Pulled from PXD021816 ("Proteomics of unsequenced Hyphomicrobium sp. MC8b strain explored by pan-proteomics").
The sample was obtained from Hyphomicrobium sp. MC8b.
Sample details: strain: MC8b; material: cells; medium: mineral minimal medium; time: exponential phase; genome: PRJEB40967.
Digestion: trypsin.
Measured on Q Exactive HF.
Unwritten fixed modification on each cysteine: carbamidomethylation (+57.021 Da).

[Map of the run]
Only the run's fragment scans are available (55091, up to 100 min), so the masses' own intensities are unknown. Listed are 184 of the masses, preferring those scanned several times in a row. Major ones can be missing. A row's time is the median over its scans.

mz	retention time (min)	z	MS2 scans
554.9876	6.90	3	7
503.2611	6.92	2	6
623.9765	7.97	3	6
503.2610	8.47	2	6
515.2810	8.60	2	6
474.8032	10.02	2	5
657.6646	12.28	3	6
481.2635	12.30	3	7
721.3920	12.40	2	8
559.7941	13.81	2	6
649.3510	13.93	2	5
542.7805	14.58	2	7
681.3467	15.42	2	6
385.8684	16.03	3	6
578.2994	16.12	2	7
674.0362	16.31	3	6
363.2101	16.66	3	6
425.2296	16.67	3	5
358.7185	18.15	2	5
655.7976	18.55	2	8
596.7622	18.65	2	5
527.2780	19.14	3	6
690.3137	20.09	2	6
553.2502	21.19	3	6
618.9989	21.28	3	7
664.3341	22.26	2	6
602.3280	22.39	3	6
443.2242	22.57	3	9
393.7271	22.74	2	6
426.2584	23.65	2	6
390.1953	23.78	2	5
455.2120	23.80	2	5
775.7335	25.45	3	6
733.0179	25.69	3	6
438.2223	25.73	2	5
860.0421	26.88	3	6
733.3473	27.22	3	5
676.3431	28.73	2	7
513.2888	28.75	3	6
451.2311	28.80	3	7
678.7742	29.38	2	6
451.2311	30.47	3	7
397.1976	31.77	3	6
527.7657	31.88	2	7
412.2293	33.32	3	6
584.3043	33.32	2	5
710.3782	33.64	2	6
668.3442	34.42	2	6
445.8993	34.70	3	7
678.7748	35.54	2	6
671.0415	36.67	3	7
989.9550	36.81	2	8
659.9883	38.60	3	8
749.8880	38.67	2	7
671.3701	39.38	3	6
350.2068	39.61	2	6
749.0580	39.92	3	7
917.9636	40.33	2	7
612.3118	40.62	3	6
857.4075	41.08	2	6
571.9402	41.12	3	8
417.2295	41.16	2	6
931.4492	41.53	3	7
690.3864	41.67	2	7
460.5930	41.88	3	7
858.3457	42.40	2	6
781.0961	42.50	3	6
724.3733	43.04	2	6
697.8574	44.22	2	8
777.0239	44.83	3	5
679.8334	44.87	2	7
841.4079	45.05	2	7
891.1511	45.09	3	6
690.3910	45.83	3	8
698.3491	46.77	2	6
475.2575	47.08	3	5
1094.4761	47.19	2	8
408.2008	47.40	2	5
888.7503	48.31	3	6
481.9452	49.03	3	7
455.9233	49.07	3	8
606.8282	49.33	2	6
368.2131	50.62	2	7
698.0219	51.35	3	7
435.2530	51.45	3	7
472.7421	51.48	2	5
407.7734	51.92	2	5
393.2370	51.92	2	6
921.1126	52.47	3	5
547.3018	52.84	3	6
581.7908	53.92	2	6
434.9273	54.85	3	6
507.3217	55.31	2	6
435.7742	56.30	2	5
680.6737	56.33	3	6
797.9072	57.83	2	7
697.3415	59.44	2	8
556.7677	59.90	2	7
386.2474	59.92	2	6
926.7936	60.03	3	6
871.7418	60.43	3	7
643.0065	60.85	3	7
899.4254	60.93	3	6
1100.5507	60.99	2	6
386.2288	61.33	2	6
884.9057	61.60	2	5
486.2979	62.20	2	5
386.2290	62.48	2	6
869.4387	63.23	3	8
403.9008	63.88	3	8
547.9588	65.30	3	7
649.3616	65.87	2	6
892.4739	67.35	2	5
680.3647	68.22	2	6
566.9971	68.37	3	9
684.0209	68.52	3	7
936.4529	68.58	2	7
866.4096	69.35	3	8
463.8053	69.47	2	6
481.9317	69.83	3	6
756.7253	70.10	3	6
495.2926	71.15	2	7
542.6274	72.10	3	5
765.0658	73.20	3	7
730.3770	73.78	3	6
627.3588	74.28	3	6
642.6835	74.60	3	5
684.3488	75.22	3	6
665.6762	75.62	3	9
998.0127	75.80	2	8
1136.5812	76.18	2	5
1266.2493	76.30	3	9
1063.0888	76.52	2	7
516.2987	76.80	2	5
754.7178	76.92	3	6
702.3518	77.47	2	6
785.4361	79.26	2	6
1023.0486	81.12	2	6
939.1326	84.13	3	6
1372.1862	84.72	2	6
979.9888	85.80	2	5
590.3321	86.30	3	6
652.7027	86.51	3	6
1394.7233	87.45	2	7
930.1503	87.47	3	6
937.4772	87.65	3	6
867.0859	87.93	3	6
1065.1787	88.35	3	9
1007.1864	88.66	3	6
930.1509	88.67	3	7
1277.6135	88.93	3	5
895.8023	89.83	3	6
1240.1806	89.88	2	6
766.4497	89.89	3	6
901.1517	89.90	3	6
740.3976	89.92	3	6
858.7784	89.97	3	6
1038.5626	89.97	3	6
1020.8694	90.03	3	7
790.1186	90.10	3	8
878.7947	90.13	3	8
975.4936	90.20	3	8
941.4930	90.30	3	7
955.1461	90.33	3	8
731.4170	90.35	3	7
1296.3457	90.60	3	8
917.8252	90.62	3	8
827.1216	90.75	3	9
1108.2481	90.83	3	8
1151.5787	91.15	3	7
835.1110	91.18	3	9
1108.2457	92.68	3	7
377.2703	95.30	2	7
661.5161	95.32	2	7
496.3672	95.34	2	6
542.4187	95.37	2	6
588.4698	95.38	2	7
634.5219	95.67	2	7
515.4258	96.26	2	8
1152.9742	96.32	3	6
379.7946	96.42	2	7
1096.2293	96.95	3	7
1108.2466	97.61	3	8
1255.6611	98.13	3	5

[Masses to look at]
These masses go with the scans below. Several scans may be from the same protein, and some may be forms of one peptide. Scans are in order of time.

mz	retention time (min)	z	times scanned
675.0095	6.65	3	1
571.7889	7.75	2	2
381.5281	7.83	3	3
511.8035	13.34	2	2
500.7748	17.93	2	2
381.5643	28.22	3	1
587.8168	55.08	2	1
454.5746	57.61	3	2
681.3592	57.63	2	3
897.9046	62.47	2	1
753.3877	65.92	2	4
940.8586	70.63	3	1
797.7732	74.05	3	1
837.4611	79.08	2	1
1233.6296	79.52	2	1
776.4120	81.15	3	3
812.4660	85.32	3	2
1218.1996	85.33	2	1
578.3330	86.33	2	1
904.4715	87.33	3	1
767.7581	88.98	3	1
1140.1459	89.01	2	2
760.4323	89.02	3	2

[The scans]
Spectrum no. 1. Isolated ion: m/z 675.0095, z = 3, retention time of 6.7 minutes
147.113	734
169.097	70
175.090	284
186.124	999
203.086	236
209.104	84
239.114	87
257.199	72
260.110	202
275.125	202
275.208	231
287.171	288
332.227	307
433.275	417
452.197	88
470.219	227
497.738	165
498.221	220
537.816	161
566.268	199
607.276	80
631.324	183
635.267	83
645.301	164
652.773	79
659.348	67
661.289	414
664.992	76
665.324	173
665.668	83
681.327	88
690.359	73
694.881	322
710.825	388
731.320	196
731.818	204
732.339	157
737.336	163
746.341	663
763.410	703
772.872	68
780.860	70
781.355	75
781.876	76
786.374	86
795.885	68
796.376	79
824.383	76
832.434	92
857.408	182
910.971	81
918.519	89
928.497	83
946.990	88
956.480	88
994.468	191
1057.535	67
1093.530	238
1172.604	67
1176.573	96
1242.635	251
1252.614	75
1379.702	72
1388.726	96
Matched peaks:
y1 +K 147.113
y2 +K 275.208
y3 +G 332.227
y4 +T 433.275
y9 918.519
y10^2 +R 537.816
y12^2 +QD 659.348
y13 +A 1388.726
y13^2 694.881
y14^2 +H 763.410
y17^2 +GTH 910.971
b2 +MA 203.086
b3 +G 260.110
b5 +TH 498.221
b6 +H 635.267
b12^2 661.289
b13^2 +V 710.825
b14^2 +A 746.341
b15^2 +V 795.885
y2-18 257.199
y11-17 1172.604
b12-17^2 652.773
b14-18^2 737.336
a2 175.090
a5 470.219
a6 607.276
internal GK 186.124
internal HA 209.104
internal TH 239.114
internal HH 275.125
internal TGK 287.171
Leading candidate: MAGTHHAQDRSEVAVTGKK (99%)
Protein: Large ribosomal subunit protein uL4 (rplD, N0B5B6, Hyphomicrobium denitrificans)

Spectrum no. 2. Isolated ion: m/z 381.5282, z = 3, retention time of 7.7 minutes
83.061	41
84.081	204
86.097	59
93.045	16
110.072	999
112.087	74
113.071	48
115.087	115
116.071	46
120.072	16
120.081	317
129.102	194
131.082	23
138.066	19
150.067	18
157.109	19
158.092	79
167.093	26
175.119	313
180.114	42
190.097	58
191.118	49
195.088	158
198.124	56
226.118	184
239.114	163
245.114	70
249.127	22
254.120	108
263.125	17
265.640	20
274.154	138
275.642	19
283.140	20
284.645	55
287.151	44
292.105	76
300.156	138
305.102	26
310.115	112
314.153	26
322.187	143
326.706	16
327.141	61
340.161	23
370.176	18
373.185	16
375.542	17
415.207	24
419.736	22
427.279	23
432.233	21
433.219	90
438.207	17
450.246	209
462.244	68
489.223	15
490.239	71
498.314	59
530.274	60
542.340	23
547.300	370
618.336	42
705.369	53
Matched peaks:
y1 +R 175.119
y2 +F 322.187
y3 +Q 450.246
y4 +P 547.300
y4^2 274.154
y5 +A 618.336
y6 +S 705.369
b2 +HG 195.088
b3 +D 310.115
b4 +K 438.207
b5^2 +S 263.125
y1-18 157.109
y1-17 158.092
y3-18 432.233
y3-17 433.219
y4-17 530.274
y4-17^2 265.640
b3-18 292.105
b5-18^2 254.120
a2 167.093
internal PQ-28 198.124
internal PQ 226.118
internal PQF 373.185
imm(K-17) 84.081
imm(H) 110.072
imm(R-17) 112.087
imm(F) 120.081
Leading candidate: HGDKSAPQFR (99%)
Protein: Large ribosomal subunit protein uL4 (rplD, N0B5B6, Hyphomicrobium denitrificans)

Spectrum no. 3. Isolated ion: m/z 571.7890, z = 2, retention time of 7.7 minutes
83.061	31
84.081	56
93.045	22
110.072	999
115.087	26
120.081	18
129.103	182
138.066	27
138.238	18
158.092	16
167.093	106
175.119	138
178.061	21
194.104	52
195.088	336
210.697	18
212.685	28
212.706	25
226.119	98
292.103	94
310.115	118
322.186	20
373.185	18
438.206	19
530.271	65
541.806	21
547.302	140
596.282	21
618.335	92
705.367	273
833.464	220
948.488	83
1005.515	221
Same neutral mass as scan 2, in a different charge state and at about the same time. Recurring here: that scan's b2, b3, b4, y1, y2, y4, y5 and y6.
Matched peaks:
y1 +R 175.119
y2 +F 322.186
y4 +PQ 547.302
y5 +A 618.335
y6 +S 705.367
y7 +K 833.464
y8 +D 948.488
y9 +G 1005.515
b2 +HG 195.088
b3 +D 310.115
b4 +K 438.206
b6 +SA 596.282
y1-17 158.092
y4-17 530.271
b3-18 292.103
a2 167.093
internal PQ 226.119
internal PQF 373.185
imm(K-17) 84.081
imm(H) 110.072
imm(F) 120.081
Leading candidate: HGDKSAPQFR (99%)
Protein: Large ribosomal subunit protein uL4 (rplD, N0B5B6, Hyphomicrobium denitrificans)

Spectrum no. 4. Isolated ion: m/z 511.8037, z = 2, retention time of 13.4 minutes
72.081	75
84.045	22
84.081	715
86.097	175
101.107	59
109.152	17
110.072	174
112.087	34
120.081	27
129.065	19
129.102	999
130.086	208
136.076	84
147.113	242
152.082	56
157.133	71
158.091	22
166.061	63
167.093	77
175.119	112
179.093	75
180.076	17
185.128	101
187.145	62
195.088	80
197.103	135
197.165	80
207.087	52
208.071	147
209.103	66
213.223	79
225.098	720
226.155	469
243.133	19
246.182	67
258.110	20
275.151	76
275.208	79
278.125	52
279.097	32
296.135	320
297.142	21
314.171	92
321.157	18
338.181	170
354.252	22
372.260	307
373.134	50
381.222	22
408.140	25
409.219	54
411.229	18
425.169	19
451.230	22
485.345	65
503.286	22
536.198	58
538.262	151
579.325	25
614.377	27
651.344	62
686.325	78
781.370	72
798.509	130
Matched peaks:
y1 +K 147.113
y2 +K 275.208
y3 +P 372.260
y4 +L 485.345
y7 +AIE 798.509
b2 +SH 225.098
b3 +A 296.135
b4 +I 409.219
b5 +E 538.262
b6 +L 651.344
y1-18 129.102
y1-17 130.086
y3-18 354.252
b2-18 207.087
b3-18 278.125
a2 197.103
a4 381.222
prec-17^2 503.286
internal AIE 314.171
internal HAIE 451.230
imm(E-18) 84.045
imm(K-17) 84.081
imm(L/I) 86.097
imm(K) 101.107
imm(H) 110.072
Leading candidate: SHAIELPKK (99%)
Protein: Large ribosomal subunit protein uL4 (rplD, N0B5B6, Hyphomicrobium denitrificans)

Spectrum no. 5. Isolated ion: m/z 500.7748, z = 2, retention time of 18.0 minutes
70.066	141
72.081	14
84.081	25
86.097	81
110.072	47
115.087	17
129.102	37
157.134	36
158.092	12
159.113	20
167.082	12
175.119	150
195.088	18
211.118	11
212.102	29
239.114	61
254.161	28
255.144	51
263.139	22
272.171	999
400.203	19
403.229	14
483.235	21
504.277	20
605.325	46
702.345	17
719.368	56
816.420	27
Matched peaks: no ion series assigned
Leading candidate: not identified

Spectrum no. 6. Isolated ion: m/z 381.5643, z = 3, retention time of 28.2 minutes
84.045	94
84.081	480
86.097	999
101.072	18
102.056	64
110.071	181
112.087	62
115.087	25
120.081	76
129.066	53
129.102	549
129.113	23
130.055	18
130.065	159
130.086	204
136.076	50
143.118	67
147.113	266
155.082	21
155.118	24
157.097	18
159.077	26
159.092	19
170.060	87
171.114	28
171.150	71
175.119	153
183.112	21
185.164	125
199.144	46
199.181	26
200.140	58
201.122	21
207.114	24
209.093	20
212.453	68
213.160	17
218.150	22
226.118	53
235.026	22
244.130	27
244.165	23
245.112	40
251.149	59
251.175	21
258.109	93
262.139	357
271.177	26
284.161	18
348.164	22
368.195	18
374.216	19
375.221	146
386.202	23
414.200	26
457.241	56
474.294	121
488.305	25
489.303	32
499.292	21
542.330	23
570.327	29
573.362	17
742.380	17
Matched peaks:
y1 +K 147.113
y2 +D 262.139
y3 +I 375.221
y4 +V 474.294
y5 +V 573.362
b2 +AK 200.140
b3 +A 271.177
b5 +GE 457.241
b6 +I 570.327
y1-18 129.102
y1-17 130.086
y2-18 244.130
y2-17 245.112
b2-17 183.112
a6 542.330
internal AG-28 101.072
internal AG 129.066
internal VV-28 171.150
internal IV-28 185.164
internal VV 199.144
internal IV 213.160
internal AGE 258.109
internal KAGE 386.202
imm(E-18) 84.045
imm(K-17) 84.081
imm(L/I) 86.097
imm(E) 102.056
Leading candidate: AKAGEIVVIDK (99%)
Protein: Large ribosomal subunit protein uL4 (rplD, N0B5B6, Hyphomicrobium denitrificans)

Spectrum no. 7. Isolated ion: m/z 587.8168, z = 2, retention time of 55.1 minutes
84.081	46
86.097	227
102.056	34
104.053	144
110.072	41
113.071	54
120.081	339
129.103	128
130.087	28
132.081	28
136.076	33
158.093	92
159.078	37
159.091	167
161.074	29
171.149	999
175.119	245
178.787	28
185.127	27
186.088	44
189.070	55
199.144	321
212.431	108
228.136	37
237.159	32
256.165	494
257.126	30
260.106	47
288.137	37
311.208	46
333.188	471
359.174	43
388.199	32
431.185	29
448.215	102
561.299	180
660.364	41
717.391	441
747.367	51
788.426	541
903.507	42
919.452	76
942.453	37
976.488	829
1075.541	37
Matched peaks:
y1 +R 175.119
y3 +SA 333.188
y4 +D 448.215
y5 +L 561.299
y6 +V 660.364
y7 +G 717.391
y8 +A 788.426
y10 +GM 976.488
b2 +VV 199.144
b3 +G 256.165
y1-17 158.093
y4-17 431.185
a2 171.149
internal SA 159.078
internal GM-28 161.074
internal GM 189.070
internal AGV 228.136
internal GMA 260.106
internal VGM 288.137
internal VGMA 359.174
imm(L/I) 86.097
imm(M) 104.053
Leading candidate: VVGMAGVLDSAR (99%)
Protein: Malate dehydrogenase (mdh, A0A1I7NSB6, Hyphomicrobium facile)

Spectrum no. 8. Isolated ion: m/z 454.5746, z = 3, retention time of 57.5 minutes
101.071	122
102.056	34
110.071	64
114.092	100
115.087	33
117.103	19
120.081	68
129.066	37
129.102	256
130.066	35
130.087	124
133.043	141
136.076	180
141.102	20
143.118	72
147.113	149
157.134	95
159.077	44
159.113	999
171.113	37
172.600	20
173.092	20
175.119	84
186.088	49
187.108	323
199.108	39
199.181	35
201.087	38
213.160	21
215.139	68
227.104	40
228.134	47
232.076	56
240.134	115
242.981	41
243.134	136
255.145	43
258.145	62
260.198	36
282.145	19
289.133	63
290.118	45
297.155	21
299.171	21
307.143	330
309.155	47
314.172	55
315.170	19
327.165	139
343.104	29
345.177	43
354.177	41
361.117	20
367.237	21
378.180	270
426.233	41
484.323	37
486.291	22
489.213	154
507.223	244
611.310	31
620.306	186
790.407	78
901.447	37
Matched peaks:
y1 +K 147.113
y2 +C 307.143
y3 +A 378.180
y4 +E 507.223
y5 +I 620.306
y7 +GL 790.407
b2 +SV 187.108
b3 +A 258.145
b4 +S 345.177
y1-18 129.102
y1-17 130.087
y2-18 289.133
y2-17 290.118
y4-18 489.213
y8-17 901.447
b3-18 240.134
b4-18 327.165
b5-18 426.233
b7-18 611.310
a2 159.113
internal VA-28 143.118
internal AS 159.077
internal VA 171.113
internal EA-28 173.092
internal QG 186.088
internal EA 201.087
internal IE-28 215.139
internal VQ 228.134
internal AC 232.076
internal IE 243.134
internal QGL 299.171
internal IEA 314.172
internal EAC-18 343.104
internal EAC 361.117
imm(Q) 101.071
imm(E) 102.056
imm(C(cam)) 133.043
Leading candidate: SVASVQGLIEACK (99%)
Protein: Malate dehydrogenase (mdh, A0A1I7NSB6, Hyphomicrobium facile)

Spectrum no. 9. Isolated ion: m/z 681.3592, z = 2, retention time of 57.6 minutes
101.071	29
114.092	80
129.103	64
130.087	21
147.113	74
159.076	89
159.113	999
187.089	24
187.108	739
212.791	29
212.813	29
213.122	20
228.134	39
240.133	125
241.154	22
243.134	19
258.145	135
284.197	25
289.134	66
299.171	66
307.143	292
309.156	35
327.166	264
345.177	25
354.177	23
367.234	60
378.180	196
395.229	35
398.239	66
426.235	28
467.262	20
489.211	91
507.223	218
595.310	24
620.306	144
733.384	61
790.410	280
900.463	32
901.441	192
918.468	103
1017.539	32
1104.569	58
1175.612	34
The same neutral mass as scan 8, at another charge and at about the same time. Recurring here: that scan's b3, b4, y1, y2, y3, y4, y5 and y7.
Matched peaks:
y1 +K 147.113
y2 +C 307.143
y3 +A 378.180
y4 +E 507.223
y5 +I 620.306
y6 +L 733.384
y7 +G 790.410
y8 +Q 918.468
y9 +V 1017.539
y10 +S 1104.569
y11 +A 1175.612
b2 +SV 187.108
b3 +A 258.145
b4 +S 345.177
y1-18 129.103
y1-17 130.087
y2-18 289.134
y4-18 489.211
y8-18 900.463
y8-17 901.441
b3-18 240.133
b4-18 327.166
b5-18 426.235
a2 159.113
internal AS 159.076
internal VQ 228.134
internal IE 243.134
internal GLI 284.197
internal QGL 299.171
internal VQGL 398.239
imm(Q) 101.071
Leading candidate: SVASVQGLIEACK (99%)
Protein: Malate dehydrogenase (mdh, A0A1I7NSB6, Hyphomicrobium facile)

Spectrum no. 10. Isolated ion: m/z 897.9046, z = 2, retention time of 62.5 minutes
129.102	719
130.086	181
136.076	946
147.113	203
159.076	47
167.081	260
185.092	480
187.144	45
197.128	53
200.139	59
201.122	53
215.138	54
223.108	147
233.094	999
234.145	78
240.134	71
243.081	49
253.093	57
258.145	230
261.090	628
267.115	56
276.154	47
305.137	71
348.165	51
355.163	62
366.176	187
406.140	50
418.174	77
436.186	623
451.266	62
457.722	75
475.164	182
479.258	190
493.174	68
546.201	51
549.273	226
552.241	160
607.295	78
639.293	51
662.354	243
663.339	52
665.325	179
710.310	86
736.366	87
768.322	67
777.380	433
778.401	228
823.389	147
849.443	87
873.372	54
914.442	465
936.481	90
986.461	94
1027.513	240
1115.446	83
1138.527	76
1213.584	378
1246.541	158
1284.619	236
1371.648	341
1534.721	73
Matched peaks:
y1 +K 147.113
y2 +E 276.154
y3 +C 436.186
y4 +I 549.273
y5 +L 662.354
y6 +D 777.380
y7 +H 914.442
y7^2 457.722
y8 +L 1027.513
y10 +GE 1213.584
y10^2 607.295
y11 +A 1284.619
y12 +S 1371.648
y13 +Y 1534.721
b2 +EM 261.090
b11 1246.541
y1-18 129.102
y1-17 130.086
y2-18 258.145
y3-18 418.174
b2-18 243.081
b3-18 406.140
b4-18 493.174
b10-18 1115.446
a2 233.094
internal SA 159.076
internal HD 253.093
internal LHD 366.176
internal LHDL 479.258
imm(Y) 136.076
Leading candidate: EMYSAGELHDLICEK (99%)
Protein: Glutaredoxin (SAMN04488557_1181, A0A1I7N3A0, Hyphomicrobium facile)

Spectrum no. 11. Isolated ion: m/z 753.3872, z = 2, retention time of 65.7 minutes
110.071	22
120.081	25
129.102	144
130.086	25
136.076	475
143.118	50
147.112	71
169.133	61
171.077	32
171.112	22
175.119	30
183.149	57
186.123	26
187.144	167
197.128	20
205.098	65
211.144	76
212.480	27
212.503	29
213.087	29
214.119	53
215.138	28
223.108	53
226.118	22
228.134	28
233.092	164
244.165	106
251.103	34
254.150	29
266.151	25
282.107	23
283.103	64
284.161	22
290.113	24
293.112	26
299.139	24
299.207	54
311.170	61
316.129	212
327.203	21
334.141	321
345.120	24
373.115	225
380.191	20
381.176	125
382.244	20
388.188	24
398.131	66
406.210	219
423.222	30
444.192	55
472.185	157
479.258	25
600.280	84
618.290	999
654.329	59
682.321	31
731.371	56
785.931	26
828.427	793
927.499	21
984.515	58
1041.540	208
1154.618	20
Matched peaks:
y1 +K 147.112
y3 +CV 406.210
y5 +PD 618.290
y6 +L 731.371
y7 +P 828.427
y8 +V 927.499
y9 +G 984.515
y10 +G 1041.540
y11 +I 1154.618
b2 +YS 251.103
y1-18 129.102
y1-17 130.086
y5-18 600.280
b2-18 233.092
b3-18 334.141
a2 223.108
internal IG-28 143.118
internal VP-28 169.133
internal IG 171.112
internal PL-28 183.149
internal TI-28 187.144
internal VP 197.128
internal PL 211.144
internal PD 213.087
internal GGV 214.119
internal TI 215.138
internal IGG 228.134
internal GVP 254.150
internal GGVP 311.170
internal IGGV 327.203
internal PDC 373.115
internal PLPD 423.222
internal PDCV 472.185
internal PLPDCV 682.321
imm(Y) 136.076
Leading candidate: YSTIGGVPLPDCVK (99%)
Protein: Malate dehydrogenase (mdh, A0A1I7NSB6, Hyphomicrobium facile)

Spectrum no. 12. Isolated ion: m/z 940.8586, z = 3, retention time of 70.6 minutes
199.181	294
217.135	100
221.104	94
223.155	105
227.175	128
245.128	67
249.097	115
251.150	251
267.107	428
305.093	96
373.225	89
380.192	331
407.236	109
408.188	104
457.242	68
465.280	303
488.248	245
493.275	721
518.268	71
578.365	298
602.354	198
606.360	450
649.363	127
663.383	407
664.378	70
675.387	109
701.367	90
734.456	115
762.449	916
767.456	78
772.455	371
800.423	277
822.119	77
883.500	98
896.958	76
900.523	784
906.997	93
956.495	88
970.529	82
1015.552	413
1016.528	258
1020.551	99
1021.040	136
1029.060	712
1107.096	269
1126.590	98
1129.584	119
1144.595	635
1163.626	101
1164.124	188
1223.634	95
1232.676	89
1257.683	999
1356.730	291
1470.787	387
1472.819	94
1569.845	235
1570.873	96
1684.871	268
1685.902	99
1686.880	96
Matched peaks:
y5 602.354
y7 +GI 772.455
y8 +Q 900.523
y9 +D 1015.552
y10 +E 1144.595
y11 +L 1257.683
y12 +V 1356.730
y13 +N 1470.787
y14 +V 1569.845
y15 +D 1684.871
y16^2 +K 906.997
y18^2 +PF 1029.060
y20^2 +GV 1107.096
y21^2 +L 1163.626
b2 +IL 227.175
b4 +EH 493.275
b5 +L 606.360
b6 +G 663.383
b7 +V 762.449
y8-17 883.500
y10-18 1126.590
y18-17^2 1020.551
y22-17^2 1223.634
b11-17 1232.676
a2 199.181
a4 465.280
a5 578.365
a7 734.456
internal PF-28 217.135
internal HL-28 223.155
internal PF 245.128
internal EH-18 249.097
internal HL 251.150
internal EH 267.107
internal PFK 373.225
internal LEH 380.192
internal HLGV 407.236
internal KDVN 457.242
internal PFKD 488.248
y21^2 iso1 1164.124
Leading candidate: ILEHLGVPFKDVNVLEDQGIREGIK as its M+2 isotope (99%)
Protein: Glutaredoxin (SAMN04488557_1181, A0A1I7N3A0, Hyphomicrobium facile)

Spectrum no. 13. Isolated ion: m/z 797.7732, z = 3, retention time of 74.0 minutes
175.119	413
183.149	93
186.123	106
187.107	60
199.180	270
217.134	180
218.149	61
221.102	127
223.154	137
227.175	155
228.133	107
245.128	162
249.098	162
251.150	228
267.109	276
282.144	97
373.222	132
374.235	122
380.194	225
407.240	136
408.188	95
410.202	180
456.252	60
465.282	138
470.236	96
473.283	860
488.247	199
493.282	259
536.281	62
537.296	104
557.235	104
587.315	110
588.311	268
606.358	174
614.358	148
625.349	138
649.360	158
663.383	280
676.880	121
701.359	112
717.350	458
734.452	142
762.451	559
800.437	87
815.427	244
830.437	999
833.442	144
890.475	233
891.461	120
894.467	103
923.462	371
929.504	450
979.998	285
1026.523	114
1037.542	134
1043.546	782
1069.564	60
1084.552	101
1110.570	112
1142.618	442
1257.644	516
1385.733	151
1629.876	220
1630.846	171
Matched peaks:
y1 +R 175.119
y4 +QGI 473.283
y5 +D 588.311
y6 +E 717.350
y7 +L 830.437
y8 +V 929.504
y9 +N 1043.546
y10 +V 1142.618
y11 +D 1257.644
y12 +K 1385.733
y14 +PF 1629.876
y14^2 815.427
b2 +IL 227.175
b4 +EH 493.282
b5 +L 606.358
b6 +G 663.383
b7 +V 762.451
b11^2 625.349
y4-17 456.252
y9-17 1026.523
a2 199.180
a4 465.282
a7 734.452
internal PF-28 217.134
internal HL-28 223.154
internal PF 245.128
internal EH-18 249.098
internal HL 251.150
internal EH 267.109
internal PFK 373.222
internal LEH 380.194
internal HLGV 407.240
internal PFKD 488.247
internal PFKDV 587.315
internal PFKDVN 701.359
Leading candidate: ILEHLGVPFKDVNVLEDQGIR (99%)
Protein: Glutaredoxin (SAMN04488557_1181, A0A1I7N3A0, Hyphomicrobium facile)

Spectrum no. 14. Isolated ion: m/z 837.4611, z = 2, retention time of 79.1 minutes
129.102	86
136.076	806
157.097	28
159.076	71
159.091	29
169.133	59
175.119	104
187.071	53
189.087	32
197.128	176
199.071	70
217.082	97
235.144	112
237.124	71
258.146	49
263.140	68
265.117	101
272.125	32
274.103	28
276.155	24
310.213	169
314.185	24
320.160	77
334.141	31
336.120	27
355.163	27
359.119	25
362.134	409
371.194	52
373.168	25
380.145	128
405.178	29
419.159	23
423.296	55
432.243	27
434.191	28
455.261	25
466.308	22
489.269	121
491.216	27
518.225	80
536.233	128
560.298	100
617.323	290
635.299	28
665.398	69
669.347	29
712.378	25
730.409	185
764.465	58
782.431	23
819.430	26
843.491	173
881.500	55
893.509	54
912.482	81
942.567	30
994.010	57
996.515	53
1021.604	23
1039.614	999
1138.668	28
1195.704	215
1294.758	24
Matched peaks: no ion series assigned
Leading candidate: no reliable match

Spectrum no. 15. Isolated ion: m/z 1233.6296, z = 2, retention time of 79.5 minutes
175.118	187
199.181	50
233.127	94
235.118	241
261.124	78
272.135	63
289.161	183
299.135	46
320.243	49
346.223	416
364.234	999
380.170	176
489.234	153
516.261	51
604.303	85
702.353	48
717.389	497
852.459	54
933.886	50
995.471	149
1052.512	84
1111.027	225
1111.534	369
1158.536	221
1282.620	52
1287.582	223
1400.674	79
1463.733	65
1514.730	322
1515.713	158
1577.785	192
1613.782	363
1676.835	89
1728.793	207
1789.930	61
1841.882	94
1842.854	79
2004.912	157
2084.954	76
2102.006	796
Matched peaks: no ion series assigned
Leading candidate: not identified

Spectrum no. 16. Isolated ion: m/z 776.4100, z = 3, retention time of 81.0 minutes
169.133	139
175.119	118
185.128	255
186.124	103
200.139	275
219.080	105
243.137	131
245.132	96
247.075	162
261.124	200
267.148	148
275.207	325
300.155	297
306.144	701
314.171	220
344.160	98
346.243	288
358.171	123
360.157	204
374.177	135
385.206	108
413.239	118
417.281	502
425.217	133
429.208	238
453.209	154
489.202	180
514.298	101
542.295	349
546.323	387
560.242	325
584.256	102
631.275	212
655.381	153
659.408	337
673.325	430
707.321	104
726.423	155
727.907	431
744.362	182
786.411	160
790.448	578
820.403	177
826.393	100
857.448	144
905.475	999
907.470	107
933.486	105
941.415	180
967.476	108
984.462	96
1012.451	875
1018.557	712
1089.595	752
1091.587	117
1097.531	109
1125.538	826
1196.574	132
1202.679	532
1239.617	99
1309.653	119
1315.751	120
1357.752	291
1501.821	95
Matched peaks:
y2 +KK 275.207
y3 +A 346.243
y4 +A 417.281
y5 +E 546.323
y6 +I 659.408
y7 +M 790.448
y8 +D 905.475
y9 +L 1018.557
y10 +A 1089.595
y11 +L 1202.679
y12 +I 1315.751
y14 +DA 1501.821
b3 +TGF 306.144
b4 +F 453.209
b5 +M 584.256
b8 +GGK 826.393
b9 +D 941.415
b10 +A 1012.451
b11 +I 1125.538
b13 +LA 1309.653
a4 425.217
a10 984.462
internal AI 185.128
internal GK 186.124
internal AK 200.139
internal DM-28 219.080
internal MI 245.132
internal DM 247.075
internal DAI 300.155
internal IEA 314.171
internal GGKD 358.171
internal LDM 360.157
internal IEAA 385.206
internal DAIL 413.239
internal DMIE 489.202
Leading candidate: TGFFMGGKDAILALDMIEAAKK (99%)

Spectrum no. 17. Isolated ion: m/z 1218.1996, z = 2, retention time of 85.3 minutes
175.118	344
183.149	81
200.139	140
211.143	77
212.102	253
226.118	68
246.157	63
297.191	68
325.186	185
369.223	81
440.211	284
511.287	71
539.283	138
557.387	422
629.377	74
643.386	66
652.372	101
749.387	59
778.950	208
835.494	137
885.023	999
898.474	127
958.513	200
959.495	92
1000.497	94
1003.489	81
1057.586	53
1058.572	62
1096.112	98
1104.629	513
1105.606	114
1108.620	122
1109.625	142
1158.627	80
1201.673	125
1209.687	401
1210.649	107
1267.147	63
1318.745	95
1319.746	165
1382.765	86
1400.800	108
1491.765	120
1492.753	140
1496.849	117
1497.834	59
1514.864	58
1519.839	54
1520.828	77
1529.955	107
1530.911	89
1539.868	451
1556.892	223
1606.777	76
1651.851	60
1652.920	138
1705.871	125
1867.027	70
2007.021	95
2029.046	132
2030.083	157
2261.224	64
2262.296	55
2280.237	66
Matched peaks:
y1 +R 175.118
y4 +ILR 557.387
y13 1556.892
y13^2 778.950
y15^2 +VL 885.023
y19^2 1104.629
b3 +NIP 325.186
y10-17 1201.673
y13-17 1539.868
y16-17 1867.027
y19-17^2 1096.112
b7-17 749.387
a2 200.139
a3 297.191
prec-17^2 1209.687
internal IP-28 183.149
internal IP 211.143
internal PN 212.102
internal PNID 440.211
internal PNIDV 539.283
Leading candidate: NIPNIDVLPIQGINVYDILRR (90%)
Protein: a variant or close relative of Large ribosomal subunit protein uL4 (rplD, N0B5B6, Hyphomicrobium denitrificans)

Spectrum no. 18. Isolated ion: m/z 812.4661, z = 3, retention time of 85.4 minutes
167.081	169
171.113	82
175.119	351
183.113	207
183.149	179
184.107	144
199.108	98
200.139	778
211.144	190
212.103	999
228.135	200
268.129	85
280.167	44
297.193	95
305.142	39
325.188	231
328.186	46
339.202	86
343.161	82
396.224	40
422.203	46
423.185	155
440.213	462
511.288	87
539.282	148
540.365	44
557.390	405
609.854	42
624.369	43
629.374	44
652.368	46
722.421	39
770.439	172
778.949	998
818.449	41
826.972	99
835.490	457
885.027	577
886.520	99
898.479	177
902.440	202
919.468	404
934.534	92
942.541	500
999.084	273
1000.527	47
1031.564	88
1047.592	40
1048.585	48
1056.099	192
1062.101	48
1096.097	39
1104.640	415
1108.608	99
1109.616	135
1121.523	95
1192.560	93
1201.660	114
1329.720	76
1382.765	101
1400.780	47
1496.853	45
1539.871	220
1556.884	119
Same neutral mass as scan 17, in a different charge state and at about the same time. Shared peaks include scan 17's b3, y1, y4, y13, y13^2, y15^2 and y19^2.
Matched peaks:
y1 +R 175.119
y4 +ILR 557.390
y6 +YD 835.490
y7 +V 934.534
y8 +N 1048.585
y10^2 +GI 609.854
y13 +PIQ 1556.884
y13^2 778.949
y15^2 +VL 885.027
y16^2 +D 942.541
y17^2 +I 999.084
y18^2 +N 1056.099
y19^2 +P 1104.640
b2 +NI 228.135
b3 +P 325.188
y4-17 540.365
y6-17 818.449
y8-17 1031.564
y10-17 1201.660
y11-17 1329.720
y13-17 1539.871
y13-17^2 770.439
y14-17^2 826.972
y18-17^2 1047.592
b4-17 422.203
a2 200.139
a3 297.193
internal GI 171.113
internal IP-28 183.149
internal PN-28 184.107
internal IP 211.144
internal PN 212.103
internal IDV 328.186
internal PIQ 339.202
internal NID 343.161
internal PIQG 396.224
internal PNID 440.213
internal PNIDV 539.282
internal PNIDVL 652.368
Leading candidate: NIPNIDVLPIQGINVYDILRR (99%)
Protein: a variant or close relative of Large ribosomal subunit protein uL4 (rplD, N0B5B6, Hyphomicrobium denitrificans)

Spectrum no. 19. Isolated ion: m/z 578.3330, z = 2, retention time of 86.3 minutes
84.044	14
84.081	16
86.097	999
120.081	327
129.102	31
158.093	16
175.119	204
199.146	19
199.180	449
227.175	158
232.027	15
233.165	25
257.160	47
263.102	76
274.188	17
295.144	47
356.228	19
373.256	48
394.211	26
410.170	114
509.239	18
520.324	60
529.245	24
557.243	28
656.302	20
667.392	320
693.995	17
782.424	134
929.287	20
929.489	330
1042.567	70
Matched peaks:
y1 +R 175.119
y2 +V 274.188
y3 +V 373.256
y4 +F 520.324
y5 +F 667.392
y6 +D 782.424
y7 +F 929.489
y8 +L 1042.567
b2 +IL 227.175
y1-17 158.093
y2-17 257.160
a2 199.180
internal VV 199.146
internal FD 263.102
internal FF 295.144
internal FFV 394.211
internal FDF 410.170
internal DFFV 509.239
internal FDFF 557.243
imm(L/I) 86.097
imm(F) 120.081
Leading candidate: ILFDFFVVR (99%)
Protein: Uncharacterized protein (SAMN04488557_2140, A0A1I7NGT5, Hyphomicrobium facile)

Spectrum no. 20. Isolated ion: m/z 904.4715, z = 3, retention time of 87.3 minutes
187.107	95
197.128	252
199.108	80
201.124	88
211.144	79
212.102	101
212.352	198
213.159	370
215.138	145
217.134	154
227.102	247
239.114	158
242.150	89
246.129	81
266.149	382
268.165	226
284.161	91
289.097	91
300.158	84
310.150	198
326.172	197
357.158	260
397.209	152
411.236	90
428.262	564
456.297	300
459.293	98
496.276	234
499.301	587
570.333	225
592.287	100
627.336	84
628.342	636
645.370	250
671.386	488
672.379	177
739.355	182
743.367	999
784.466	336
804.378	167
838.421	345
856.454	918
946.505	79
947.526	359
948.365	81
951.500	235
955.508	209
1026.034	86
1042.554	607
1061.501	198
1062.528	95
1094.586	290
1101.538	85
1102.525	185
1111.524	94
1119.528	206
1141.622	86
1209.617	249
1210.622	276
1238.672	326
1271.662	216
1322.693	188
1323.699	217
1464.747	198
Matched peaks:
y4 459.293
y5 +W 645.370
y8 +AMV 946.505
y11 +PLD 1271.662
b2 +TH 239.114
b3 +A 310.150
b6 +PNA 592.287
b7 +F 739.355
b8 +V 838.421
b9 +I 951.500
b10 +C 1111.524
y5-17 628.342
y11-18^2 627.336
b22-18^2 1209.617
Leading candidate: THAPNAFVICITNPLDAMVWALQK as its M+1 isotope (90%)
Protein: Malate dehydrogenase (mdh, A0A1I7NSB6, Hyphomicrobium facile)

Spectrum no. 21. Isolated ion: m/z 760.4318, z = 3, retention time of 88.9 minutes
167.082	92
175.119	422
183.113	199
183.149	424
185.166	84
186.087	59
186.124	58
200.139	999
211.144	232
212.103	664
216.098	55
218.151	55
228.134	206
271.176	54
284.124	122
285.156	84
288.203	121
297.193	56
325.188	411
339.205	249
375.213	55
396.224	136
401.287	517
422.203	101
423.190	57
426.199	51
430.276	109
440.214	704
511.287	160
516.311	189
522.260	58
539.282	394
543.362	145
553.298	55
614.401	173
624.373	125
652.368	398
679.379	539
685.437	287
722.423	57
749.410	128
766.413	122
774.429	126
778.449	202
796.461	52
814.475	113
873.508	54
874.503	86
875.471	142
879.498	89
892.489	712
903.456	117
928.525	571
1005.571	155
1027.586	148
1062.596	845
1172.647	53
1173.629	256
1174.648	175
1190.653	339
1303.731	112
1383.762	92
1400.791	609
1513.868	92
Relative to scan 18, this peptide measures about 156.10 Da lighter. Recurring here: scan 18's b2, b3 and y1. Moved by the same mass: that scan's y4 to 401.287 (y3 here), y6 to 679.379 (y5 here), y7 to 778.449 (y6 here), y8 to 892.489 (y7 here), y13 to 1400.791 (y12 here).
Matched peaks:
y1 +R 175.119
y2 +L 288.203
y3 +I 401.287
y4 +D 516.311
y5 +Y 679.379
y6 +V 778.449
y7 +N 892.489
y8 +I 1005.571
y9 +G 1062.596
y10 +Q 1190.653
y11 +I 1303.731
y11^2 652.368
y12 +P 1400.791
y13 +L 1513.868
b2 +NI 228.134
b3 +P 325.188
b7 766.413
b8 +L 879.498
y2-17 271.176
y7-17 875.471
y10-18 1172.647
y10-17 1173.629
y12-17 1383.762
b4-17 422.203
a2 200.139
a3 297.193
internal IP-28 183.149
internal QG 186.087
internal IP 211.144
internal PN 212.103
internal GIN 285.156
internal PIQ 339.205
internal PIQG 396.224
internal PNID 440.214
internal PNIDV 539.282
Leading candidate: NIPNIDVLPIQGINVYDILR (99%)
Protein: a variant or close relative of Large ribosomal subunit protein uL4 (rplD, N0B5B6, Hyphomicrobium denitrificans)

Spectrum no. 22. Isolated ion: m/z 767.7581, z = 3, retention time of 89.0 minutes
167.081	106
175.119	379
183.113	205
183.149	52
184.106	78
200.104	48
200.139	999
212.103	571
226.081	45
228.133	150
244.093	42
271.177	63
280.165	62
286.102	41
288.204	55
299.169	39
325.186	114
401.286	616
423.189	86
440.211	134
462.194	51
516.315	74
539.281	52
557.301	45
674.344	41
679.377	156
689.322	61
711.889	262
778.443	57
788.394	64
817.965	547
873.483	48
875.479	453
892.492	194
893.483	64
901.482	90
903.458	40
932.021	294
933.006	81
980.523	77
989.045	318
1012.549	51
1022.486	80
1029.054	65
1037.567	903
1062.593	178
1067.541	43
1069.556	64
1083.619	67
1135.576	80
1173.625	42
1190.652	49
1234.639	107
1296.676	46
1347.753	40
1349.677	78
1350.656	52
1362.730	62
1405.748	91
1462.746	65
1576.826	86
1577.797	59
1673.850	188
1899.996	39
Against scan 21, the neutral mass is about 21.98 Da heavier. The peaks in common include that scan's y2, y3, y4, y5, y6, y7, y9 and y10. Shifted by that mass: that scan's b7 to 788.394, b8 to 901.482.
Matched peaks:
y1 +R 175.119
y2 +L 288.204
y3 +I 401.286
y4 +D 516.315
y5 +Y 679.377
y6 +V 778.443
y7 +N 892.492
y9 +GI 1062.593
y10 +Q 1190.652
y15^2 875.479
y16^2 +I 932.021
y17^2 +N 989.045
y18^2 +P 1037.567
b2 +NI 228.133
b3 +P 325.186
b6 +NID(+21.98) 689.322
b7 +V 788.394
b8 +L 901.482
b12 1296.676
y2-17 271.177
y10-17 1173.625
y18-17^2 1029.054
b9-18 980.523
a2 200.139
a8 873.483
internal PN-28 184.106
internal PN 212.103
internal IQG 299.169
internal PNID(+21.98) 462.194
internal PNID(+21.98)VL 674.344
Leading candidate: NIPNIDVLPIQGINVYDILR, carrying a sodium ion in place of a proton (+21.982 Da) at an undetermined site (90%)
Protein: a variant or close relative of Large ribosomal subunit protein uL4 (rplD, N0B5B6, Hyphomicrobium denitrificans)

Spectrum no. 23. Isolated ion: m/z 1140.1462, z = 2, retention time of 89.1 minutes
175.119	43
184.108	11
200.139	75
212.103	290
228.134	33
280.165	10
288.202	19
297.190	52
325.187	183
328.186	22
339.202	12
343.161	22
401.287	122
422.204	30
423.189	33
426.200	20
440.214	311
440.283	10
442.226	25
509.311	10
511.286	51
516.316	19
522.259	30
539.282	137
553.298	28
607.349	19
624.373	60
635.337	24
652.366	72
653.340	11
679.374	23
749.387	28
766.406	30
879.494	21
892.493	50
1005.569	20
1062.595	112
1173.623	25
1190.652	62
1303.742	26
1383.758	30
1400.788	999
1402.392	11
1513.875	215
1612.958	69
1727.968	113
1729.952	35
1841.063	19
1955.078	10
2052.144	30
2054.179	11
The same neutral mass as scan 21, in a different charge state and at about the same time. Shared peaks include scan 21's y7, y8, y9, y10, y11, y11^2, y12 and y13.
Matched peaks:
y1 +R 175.119
y2 +L 288.202
y3 +I 401.287
y4 +D 516.316
y5 +Y 679.374
y7 +NV 892.493
y8 +I 1005.569
y9 +G 1062.595
y10 +Q 1190.652
y11 +I 1303.742
y11^2 652.366
y12 +P 1400.788
y13 +L 1513.875
y14 +V 1612.958
y15 +D 1727.968
y16 +I 1841.063
y17 +N 1955.078
y18 +P 2052.144
b2 +NI 228.134
b3 +P 325.187
b7 766.406
b8 +L 879.494
y10-17 1173.623
y12-17 1383.758
b4-17 422.204
b7-17 749.387
a2 200.139
a3 297.190
internal PN-28 184.108
internal PN 212.103
internal IDV 328.186
internal PIQ 339.202
internal NID 343.161
internal PNID 440.214
internal NIDV 442.226
internal PIQGI 509.311
internal PNIDV 539.282
Leading candidate: NIPNIDVLPIQGINVYDILR (99%)
Protein: a variant or close relative of Large ribosomal subunit protein uL4 (rplD, N0B5B6, Hyphomicrobium denitrificans)

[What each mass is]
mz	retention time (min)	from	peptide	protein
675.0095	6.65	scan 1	MAGTHHAQDRSEVAVTGKK	rplD
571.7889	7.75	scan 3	HGDKSAPQFR	rplD
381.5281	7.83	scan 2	HGDKSAPQFR	rplD
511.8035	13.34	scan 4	SHAIELPKK	rplD
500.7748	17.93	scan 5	unknown	-
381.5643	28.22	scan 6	AKAGEIVVIDK	rplD
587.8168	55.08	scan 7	VVGMAGVLDSAR	mdh
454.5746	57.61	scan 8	SVASVQGLIEACK	mdh
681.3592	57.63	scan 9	SVASVQGLIEACK	mdh
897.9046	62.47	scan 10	EMYSAGELHDLICEK	Glutaredoxin (A0A1I7N3A0)
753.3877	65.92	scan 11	YSTIGGVPLPDCVK	mdh
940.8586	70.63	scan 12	ILEHLGVPFKDVNVLEDQGIREGIK as its M+2 isotope	Glutaredoxin (A0A1I7N3A0)
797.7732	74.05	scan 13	ILEHLGVPFKDVNVLEDQGIR	Glutaredoxin (A0A1I7N3A0)
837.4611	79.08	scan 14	unknown	-
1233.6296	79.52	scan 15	unknown	-
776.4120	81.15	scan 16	TGFFMGGKDAILALDMIEAAKK	-
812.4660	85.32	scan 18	NIPNIDVLPIQGINVYDILRR	a variant or close relative of rplD
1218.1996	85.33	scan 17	NIPNIDVLPIQGINVYDILRR	a variant or close relative of rplD
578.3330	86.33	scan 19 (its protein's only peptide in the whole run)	ILFDFFVVR	Uncharacterized protein (A0A1I7NGT5) (rests on one peptide)
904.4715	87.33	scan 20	THAPNAFVICITNPLDAMVWALQK as its M+1 isotope	mdh
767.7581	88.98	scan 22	NIPNIDVLPIQGINVYDILR and a sodium ion in place of a proton (+21.982 Da), position not fixed by the fragments	a variant or close relative of rplD
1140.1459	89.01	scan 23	NIPNIDVLPIQGINVYDILR	a variant or close relative of rplD
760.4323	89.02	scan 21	NIPNIDVLPIQGINVYDILR	a variant or close relative of rplD

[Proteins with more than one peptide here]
- Scans 1, 2, 3, 4, 6, 17, 18, 21, 22 and 23: 6 peptides of Large ribosomal subunit protein uL4 (rplD, N0B5B6, Hyphomicrobium denitrificans) or of its close relatives.
- Scans 7, 8, 9, 11 and 20: 4 peptides of Malate dehydrogenase (mdh, A0A1I7NSB6, Hyphomicrobium facile). These scans cover residues 111-134, 143-154, 188-201 and 303-315 of its 323 residues.
- Scans 10, 12 and 13: 3 peptides of Glutaredoxin (SAMN04488557_1181, A0A1I7N3A0, Hyphomicrobium facile). These scans cover residues 41-65 and 91-105 of its 114 residues.